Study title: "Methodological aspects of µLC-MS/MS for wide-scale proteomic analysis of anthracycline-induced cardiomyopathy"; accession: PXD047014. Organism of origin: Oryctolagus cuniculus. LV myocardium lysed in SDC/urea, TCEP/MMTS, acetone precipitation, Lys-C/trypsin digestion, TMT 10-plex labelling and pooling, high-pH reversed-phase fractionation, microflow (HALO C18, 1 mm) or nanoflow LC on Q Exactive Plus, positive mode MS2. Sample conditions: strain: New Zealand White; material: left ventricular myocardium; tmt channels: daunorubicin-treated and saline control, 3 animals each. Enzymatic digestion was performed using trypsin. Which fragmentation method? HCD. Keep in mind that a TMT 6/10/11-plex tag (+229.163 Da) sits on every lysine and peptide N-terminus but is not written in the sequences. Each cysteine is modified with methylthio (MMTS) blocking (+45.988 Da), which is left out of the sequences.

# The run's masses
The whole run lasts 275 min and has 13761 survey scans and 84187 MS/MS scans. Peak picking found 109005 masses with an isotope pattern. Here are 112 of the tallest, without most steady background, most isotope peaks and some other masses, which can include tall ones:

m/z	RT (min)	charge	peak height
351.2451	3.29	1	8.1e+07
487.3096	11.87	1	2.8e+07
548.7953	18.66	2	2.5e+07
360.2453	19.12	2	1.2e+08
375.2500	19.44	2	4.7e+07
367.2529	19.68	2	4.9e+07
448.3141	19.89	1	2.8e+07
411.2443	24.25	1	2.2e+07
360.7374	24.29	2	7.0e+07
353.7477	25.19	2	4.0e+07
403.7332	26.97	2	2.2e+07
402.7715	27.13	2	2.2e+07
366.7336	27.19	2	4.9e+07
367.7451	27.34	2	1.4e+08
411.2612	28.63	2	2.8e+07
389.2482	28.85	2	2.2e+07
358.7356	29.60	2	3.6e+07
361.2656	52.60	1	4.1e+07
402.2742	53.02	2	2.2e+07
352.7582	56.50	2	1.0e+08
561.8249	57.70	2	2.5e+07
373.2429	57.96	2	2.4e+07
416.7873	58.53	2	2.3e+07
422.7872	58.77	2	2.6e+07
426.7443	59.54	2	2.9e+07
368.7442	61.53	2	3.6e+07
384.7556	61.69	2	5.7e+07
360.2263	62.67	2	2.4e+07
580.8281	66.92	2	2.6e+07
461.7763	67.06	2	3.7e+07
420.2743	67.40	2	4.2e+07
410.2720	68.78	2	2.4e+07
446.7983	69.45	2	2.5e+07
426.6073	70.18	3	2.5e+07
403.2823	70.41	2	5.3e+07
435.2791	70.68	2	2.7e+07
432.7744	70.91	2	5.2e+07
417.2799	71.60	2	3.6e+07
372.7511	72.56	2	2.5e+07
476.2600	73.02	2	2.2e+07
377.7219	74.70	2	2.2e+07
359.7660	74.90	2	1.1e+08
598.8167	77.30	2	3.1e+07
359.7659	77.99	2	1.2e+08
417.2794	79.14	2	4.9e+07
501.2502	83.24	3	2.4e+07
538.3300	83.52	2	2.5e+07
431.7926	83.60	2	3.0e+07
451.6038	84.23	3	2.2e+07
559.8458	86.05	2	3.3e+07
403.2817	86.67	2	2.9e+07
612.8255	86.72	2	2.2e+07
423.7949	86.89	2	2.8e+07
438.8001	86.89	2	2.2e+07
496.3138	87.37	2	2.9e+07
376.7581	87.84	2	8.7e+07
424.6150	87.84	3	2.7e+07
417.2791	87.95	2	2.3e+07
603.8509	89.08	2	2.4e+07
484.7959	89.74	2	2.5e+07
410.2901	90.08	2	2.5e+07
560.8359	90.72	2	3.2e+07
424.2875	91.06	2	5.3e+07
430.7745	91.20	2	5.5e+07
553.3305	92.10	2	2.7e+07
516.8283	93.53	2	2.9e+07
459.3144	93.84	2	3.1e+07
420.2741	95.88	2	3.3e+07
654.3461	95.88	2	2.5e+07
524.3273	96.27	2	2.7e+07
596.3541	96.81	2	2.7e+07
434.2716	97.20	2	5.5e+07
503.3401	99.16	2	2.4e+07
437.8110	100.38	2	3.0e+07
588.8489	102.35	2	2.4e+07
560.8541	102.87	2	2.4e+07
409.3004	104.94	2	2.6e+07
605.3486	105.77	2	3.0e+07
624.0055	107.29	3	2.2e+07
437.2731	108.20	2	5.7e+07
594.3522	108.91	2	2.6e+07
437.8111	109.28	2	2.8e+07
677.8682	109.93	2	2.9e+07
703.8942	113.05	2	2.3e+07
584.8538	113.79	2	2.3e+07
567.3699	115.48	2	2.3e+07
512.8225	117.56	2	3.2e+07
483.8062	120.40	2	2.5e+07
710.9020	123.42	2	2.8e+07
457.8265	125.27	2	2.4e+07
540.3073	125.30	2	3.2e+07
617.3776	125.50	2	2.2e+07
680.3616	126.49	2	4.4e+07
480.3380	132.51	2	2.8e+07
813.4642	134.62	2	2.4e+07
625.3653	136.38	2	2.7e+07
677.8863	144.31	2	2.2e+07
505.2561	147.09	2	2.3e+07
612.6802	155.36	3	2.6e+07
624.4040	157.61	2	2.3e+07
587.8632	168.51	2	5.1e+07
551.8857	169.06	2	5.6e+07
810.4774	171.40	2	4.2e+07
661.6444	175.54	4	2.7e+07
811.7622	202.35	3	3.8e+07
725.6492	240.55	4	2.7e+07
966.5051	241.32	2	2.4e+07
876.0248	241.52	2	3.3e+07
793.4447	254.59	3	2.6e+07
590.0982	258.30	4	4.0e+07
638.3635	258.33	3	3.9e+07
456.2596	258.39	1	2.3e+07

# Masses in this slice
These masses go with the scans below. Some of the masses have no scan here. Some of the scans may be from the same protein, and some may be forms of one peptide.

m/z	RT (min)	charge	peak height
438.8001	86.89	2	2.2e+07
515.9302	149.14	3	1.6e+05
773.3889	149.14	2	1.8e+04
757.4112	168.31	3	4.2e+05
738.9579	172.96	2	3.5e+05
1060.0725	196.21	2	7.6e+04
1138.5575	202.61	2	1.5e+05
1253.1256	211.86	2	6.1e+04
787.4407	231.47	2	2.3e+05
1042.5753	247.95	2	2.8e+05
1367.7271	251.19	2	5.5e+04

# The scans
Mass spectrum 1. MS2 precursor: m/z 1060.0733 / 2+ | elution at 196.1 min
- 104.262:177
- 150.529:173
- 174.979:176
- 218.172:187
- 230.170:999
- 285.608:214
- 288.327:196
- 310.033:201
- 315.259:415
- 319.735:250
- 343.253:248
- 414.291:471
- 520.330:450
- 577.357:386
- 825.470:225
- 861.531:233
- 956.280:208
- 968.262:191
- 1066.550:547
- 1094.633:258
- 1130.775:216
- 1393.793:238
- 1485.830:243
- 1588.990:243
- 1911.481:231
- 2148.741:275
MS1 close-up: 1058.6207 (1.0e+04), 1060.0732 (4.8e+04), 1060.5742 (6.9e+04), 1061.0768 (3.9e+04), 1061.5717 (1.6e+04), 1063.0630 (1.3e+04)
Peak labels: 520.330 -> y3 | 1066.550 -> y9 | 343.253 -> b1 | 414.291 -> b2 | 577.357 -> b3 | 825.470 -> b5 | 315.259 -> a1 | 230.170 -> intact tag
Best match: IAYFTIN[+0.9840]GVSTSDSGK (70%)

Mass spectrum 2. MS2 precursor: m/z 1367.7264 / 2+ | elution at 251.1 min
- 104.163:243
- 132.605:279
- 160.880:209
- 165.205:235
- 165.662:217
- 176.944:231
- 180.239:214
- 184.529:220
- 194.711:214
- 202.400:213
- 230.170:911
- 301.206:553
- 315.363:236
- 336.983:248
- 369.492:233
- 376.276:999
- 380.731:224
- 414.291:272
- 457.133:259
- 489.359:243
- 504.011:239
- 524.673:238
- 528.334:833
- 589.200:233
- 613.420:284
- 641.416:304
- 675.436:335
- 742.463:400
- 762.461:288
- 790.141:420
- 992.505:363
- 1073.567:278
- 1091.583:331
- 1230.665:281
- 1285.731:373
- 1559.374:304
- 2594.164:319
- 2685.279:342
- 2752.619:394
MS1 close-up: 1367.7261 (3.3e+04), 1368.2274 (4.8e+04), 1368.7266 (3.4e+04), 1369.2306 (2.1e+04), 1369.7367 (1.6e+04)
Peak labels: 376.276 -> y1 | 489.359 -> y2 | 675.436 -> y3 | 762.461 -> y4 | 1285.731 -> y9 | 301.206 -> b1 | 414.291 -> b2 | 528.334 -> b3 | 641.416 -> b4 | 742.463 -> b5 | 992.505 -> b7 | 1091.583 -> b8 | 1073.567 -> b8-H2O | 613.420 -> a4 | 230.170 -> intact tag
Best match: ALNLTCTVWGDPTPEVSWLK (99%)

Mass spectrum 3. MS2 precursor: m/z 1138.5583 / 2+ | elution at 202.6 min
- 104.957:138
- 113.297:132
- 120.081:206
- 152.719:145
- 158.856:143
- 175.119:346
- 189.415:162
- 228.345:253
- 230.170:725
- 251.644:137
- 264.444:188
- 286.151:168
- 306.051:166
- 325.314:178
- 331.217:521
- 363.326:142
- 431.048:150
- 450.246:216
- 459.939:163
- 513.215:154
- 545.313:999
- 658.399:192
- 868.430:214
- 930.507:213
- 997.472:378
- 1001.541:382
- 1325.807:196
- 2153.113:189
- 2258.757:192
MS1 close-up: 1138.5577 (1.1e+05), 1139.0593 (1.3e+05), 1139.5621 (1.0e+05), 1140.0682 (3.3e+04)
Peak labels: 175.119 -> y1 | 450.246 -> y3 | 868.430 -> y7 | 997.472 -> y8 | 331.217 -> b1 | 545.313 -> b3 | 658.399 -> b4 | 930.507 -> b7 | 1001.541 -> b8 | 286.151 -> y2-NH3 | 120.081 -> immonium F | 230.170 -> intact tag
Best match: TVDLSGQAYDEAFAEFQR (99%)

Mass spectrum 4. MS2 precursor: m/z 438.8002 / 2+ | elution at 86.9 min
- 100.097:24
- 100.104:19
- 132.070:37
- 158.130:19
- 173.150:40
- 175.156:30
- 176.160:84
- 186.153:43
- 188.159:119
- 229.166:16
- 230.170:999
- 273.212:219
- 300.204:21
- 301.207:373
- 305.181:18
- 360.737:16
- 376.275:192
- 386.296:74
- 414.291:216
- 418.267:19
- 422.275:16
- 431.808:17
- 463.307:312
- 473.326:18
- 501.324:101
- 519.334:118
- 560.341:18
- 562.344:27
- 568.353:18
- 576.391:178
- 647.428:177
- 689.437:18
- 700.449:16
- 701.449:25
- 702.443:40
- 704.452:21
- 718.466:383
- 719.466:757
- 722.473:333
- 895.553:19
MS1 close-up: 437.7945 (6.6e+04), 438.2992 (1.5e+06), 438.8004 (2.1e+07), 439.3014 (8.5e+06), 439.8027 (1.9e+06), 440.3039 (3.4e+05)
Peak labels: none made
Best match: unidentified

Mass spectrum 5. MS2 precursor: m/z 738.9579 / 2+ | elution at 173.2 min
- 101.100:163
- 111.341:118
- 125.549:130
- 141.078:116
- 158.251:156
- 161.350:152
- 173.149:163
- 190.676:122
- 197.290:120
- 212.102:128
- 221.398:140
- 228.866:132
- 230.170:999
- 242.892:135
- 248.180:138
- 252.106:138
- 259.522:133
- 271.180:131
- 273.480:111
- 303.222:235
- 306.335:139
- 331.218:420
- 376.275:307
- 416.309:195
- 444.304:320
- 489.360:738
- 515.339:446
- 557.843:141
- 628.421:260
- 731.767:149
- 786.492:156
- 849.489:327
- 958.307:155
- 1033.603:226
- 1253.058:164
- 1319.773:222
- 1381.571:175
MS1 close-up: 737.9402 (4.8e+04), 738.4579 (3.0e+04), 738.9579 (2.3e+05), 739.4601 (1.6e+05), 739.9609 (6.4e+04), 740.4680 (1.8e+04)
Peak labels: 376.275 -> y1 | 489.360 -> y2 | 849.489 -> y6 | 1033.603 -> y8 | 331.218 -> b1 | 444.304 -> b2 | 515.339 -> b3 | 628.421 -> b4 | 786.492 -> b6 | 303.222 -> a1 | 416.309 -> a2 | 230.170 -> intact tag
Best match: TIALSASDLK (99%)

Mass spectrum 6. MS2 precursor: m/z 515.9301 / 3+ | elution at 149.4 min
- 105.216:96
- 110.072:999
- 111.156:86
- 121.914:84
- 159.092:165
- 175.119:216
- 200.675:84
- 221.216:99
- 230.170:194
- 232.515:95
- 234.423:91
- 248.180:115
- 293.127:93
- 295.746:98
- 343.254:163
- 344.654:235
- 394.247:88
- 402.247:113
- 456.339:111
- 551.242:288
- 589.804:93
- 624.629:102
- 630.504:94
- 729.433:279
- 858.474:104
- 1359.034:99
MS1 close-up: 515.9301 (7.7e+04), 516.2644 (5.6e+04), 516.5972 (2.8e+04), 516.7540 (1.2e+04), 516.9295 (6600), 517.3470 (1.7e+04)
Peak labels: 175.119 -> y1 | 402.247 -> y3 | 551.242 -> y4 | 344.654 -> y5++ | 343.254 -> b1 | 456.339 -> b2 | 729.433 -> b5 | 858.474 -> b6 | 110.072 -> immonium H | 230.170 -> intact tag
Best match: LLASDEHCNLR (99%)

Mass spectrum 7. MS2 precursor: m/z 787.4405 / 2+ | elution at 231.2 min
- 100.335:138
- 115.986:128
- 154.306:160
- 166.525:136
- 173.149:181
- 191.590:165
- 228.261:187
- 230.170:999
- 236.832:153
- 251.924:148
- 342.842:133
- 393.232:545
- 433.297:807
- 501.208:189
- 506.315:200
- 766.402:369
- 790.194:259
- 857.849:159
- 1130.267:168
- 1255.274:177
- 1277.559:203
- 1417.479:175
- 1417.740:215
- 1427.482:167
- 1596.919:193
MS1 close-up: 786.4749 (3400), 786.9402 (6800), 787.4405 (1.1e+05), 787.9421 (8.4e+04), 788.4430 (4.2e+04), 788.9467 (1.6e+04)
Peak labels: 433.297 -> y2 | 393.232 -> b1 | 506.315 -> b2 | 766.402 -> b4 | 230.170 -> intact tag
Best match: YIMELFDGK (98%)

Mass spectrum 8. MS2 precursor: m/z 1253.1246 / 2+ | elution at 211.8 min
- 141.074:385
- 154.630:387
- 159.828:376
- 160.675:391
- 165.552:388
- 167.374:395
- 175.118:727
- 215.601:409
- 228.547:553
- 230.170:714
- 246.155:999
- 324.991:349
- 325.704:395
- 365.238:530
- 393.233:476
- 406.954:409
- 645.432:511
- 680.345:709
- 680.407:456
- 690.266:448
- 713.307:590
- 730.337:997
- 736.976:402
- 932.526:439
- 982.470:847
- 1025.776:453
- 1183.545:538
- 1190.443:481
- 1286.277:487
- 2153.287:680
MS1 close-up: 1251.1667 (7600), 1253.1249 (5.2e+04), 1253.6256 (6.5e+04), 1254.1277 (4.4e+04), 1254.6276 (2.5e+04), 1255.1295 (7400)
Peak labels: 175.118 -> y1 | 246.155 -> y2 | 730.337 -> y6 | 393.233 -> b1 | 680.345 -> b4 | 982.470 -> b7 | 713.307 -> y6-NH3 | 365.238 -> a1 | 230.170 -> intact tag
Best match: YGTETSNFTVSVFIPEEEAR (90%)

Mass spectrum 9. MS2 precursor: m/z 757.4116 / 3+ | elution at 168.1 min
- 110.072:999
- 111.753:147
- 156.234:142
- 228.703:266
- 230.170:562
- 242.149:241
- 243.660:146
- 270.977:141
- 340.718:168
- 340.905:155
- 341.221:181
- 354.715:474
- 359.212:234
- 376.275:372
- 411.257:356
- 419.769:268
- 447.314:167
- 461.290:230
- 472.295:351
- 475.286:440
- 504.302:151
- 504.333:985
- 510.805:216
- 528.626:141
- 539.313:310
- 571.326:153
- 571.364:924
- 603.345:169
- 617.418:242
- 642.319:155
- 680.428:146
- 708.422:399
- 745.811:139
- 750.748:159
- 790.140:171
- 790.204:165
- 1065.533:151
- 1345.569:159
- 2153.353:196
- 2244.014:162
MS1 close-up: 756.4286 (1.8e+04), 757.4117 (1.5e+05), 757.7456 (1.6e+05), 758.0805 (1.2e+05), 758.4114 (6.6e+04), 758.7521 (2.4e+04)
Peak labels: 376.275 -> y1 | 447.314 -> y2 | 504.333 -> y3 | 617.418 -> y4 | 1065.533 -> y8 | 359.212 -> b1 | 472.295 -> b2 | 571.364 -> b3 | 708.422 -> b4 | 354.715 -> b4++ | 411.257 -> b5++ | 475.286 -> b6++ | 510.805 -> b7++ | 539.313 -> b8++ | 603.345 -> b9++ | 680.428 -> a4 | 242.149 -> internal LQ | 110.072 -> immonium H | 230.170 -> intact tag
Best match: EIVHLQAGQCGNQIGAK (50%); else EIVHIQAGQCGNQIGAK (50%)

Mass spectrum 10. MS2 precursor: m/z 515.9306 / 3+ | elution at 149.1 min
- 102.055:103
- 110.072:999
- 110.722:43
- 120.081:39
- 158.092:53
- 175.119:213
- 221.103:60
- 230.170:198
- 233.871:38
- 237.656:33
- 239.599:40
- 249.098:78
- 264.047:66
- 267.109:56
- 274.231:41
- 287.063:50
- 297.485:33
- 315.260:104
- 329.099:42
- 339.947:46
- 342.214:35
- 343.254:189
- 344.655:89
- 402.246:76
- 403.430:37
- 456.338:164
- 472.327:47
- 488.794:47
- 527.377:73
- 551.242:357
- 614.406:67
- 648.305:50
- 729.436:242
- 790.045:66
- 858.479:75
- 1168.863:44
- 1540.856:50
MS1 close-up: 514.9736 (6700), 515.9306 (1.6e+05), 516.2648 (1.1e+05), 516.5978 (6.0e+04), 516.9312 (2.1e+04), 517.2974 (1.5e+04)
Same precursor as scan 6 and at about the same time. The peaks in common include that scan's b1, b2, b5, b6, y1, y3, y4 and y5++.
Peak labels: 175.119 -> y1 | 402.246 -> y3 | 551.242 -> y4 | 344.655 -> y5++ | 343.254 -> b1 | 456.338 -> b2 | 527.377 -> b3 | 614.406 -> b4 | 729.436 -> b5 | 858.479 -> b6 | 158.092 -> y1-NH3 | 315.260 -> a1 | 249.098 -> internal EH-H2O | 264.047 -> internal CN | 267.109 -> internal EH | 287.063 -> internal HC | 102.055 -> immonium E | 110.072 -> immonium H | 230.170 -> intact tag
Best match: LLASDEHCNLR (99%)

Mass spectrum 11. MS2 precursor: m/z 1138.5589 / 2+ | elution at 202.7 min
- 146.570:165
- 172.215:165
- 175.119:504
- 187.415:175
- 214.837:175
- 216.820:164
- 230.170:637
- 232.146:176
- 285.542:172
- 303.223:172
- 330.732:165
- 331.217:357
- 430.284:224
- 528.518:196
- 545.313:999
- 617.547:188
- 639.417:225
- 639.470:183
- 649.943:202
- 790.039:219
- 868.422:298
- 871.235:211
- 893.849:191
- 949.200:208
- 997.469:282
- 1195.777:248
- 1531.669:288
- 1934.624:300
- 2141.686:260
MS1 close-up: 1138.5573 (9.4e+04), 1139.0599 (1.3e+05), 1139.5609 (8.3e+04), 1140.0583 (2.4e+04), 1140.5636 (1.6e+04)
The same precursor as scan 3 and at about the same time. The peaks in common include that scan's b1, b3, y1, y7 and y8.
Peak labels: 175.119 -> y1 | 868.422 -> y7 | 997.469 -> y8 | 1531.669 -> y13 | 331.217 -> b1 | 430.284 -> b2 | 545.313 -> b3 | 303.223 -> a1 | 230.170 -> intact tag
Best match: TVDLSGQAYDEAFAEFQR (90%)

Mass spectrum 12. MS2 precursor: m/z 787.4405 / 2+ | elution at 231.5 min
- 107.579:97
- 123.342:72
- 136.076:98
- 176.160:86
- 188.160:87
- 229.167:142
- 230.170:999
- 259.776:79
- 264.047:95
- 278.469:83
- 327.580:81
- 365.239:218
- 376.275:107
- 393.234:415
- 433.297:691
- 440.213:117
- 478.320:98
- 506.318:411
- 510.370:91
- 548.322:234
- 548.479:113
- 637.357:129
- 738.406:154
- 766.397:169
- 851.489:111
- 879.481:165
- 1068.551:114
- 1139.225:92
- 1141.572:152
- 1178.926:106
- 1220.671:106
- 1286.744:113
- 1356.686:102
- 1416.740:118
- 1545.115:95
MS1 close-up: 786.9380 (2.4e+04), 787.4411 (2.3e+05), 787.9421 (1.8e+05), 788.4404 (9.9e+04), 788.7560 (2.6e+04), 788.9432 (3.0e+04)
The same precursor as scan 7 and at about the same time. Recurring here: that scan's b1, b2, b4 and y2.
Peak labels: 376.275 -> y1 | 433.297 -> y2 | 548.322 -> y3 | 1068.551 -> y7 | 393.234 -> b1 | 506.318 -> b2 | 637.357 -> b3 | 766.397 -> b4 | 879.481 -> b5 | 1141.572 -> b7 | 365.239 -> a1 | 478.320 -> a2 | 738.406 -> a4 | 851.489 -> a5 | 136.076 -> immonium Y | 230.170 -> intact tag
Best match: YIMELFDGK (99%)

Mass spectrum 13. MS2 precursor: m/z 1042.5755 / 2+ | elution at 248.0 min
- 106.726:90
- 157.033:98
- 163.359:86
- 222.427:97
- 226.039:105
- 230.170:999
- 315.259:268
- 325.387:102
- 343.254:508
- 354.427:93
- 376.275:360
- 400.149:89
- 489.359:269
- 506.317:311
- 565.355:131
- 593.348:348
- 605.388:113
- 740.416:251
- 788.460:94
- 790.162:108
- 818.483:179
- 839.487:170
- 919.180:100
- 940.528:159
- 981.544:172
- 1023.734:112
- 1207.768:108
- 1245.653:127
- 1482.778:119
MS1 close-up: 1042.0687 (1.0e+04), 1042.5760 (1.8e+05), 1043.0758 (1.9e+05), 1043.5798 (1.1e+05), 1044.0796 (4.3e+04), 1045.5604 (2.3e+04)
Peak labels: 376.275 -> y1 | 489.359 -> y2 | 818.483 -> y5 | 981.544 -> y6 | 1245.653 -> y8 | 343.254 -> b1 | 506.317 -> b2 | 593.348 -> b3 | 740.416 -> b4 | 839.487 -> b5 | 940.528 -> b6 | 315.259 -> a1 | 565.355 -> a3 | 230.170 -> intact tag
Best match: LYSFVTYYVDDLK (99%)

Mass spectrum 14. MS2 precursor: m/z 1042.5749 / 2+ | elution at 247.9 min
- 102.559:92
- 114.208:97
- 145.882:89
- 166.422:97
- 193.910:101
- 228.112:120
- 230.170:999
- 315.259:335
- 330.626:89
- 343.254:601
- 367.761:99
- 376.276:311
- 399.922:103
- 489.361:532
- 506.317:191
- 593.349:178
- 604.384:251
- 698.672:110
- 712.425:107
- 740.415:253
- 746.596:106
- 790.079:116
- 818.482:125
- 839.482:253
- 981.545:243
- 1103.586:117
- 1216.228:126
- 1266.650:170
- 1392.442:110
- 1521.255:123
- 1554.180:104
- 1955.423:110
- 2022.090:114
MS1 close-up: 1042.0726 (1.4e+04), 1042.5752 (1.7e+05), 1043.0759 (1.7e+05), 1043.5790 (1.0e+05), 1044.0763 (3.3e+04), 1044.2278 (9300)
The same precursor as scan 13 and at about the same time. Recurring here: scan 13's b2, b3, b4, b5, y1, y2, y5 and y6.
Peak labels: 376.276 -> y1 | 489.361 -> y2 | 604.384 -> y3 | 818.482 -> y5 | 981.545 -> y6 | 343.254 -> b1 | 506.317 -> b2 | 593.349 -> b3 | 740.415 -> b4 | 839.482 -> b5 | 1103.586 -> b7 | 1266.650 -> b8 | 315.259 -> a1 | 712.425 -> a4 | 230.170 -> intact tag
Best match: LYSFVTYYVDDLK (99%)

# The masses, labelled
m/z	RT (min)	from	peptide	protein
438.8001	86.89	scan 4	unassigned	-
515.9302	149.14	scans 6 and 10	LLASDEHCNLR	MYOM1
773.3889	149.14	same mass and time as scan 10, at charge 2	LLASDEHCNLR	MYOM1
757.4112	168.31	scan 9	EIVHLQAGQCGNQIGAK (I or L uncertain)	a variant or close relative of TUBB
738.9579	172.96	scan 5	TIALSASDLK	MYOM1
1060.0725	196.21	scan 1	IAYFTIN[+0.9840]GVSTSDSGK (uncertain)	MYOM1, if the peptide is right
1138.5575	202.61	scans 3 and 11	TVDLSGQAYDEAFAEFQR	MYOM1
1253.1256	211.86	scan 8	YGTETSNFTVSVFIPEEEAR	MYOM1
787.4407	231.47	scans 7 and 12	YIMELFDGK	MYOM1
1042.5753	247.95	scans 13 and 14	LYSFVTYYVDDLK	MYOM1
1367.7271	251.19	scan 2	ALNLTCTVWGDPTPEVSWLK	MYOM1

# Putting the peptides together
- Scans 2, 3, 5, 6, 7, 8, 10, 11, 12, 13 and 14: 7 peptides of Myomesin-1 (MYOM1, A0A5F9D6W1). These scans cover residues 1481-1490, 1500-1512, 1552-1560, 1566-1583, 1612-1631, 1635-1645 and 1675-1694 of its 1704 residues. Scan 1 may belong here too.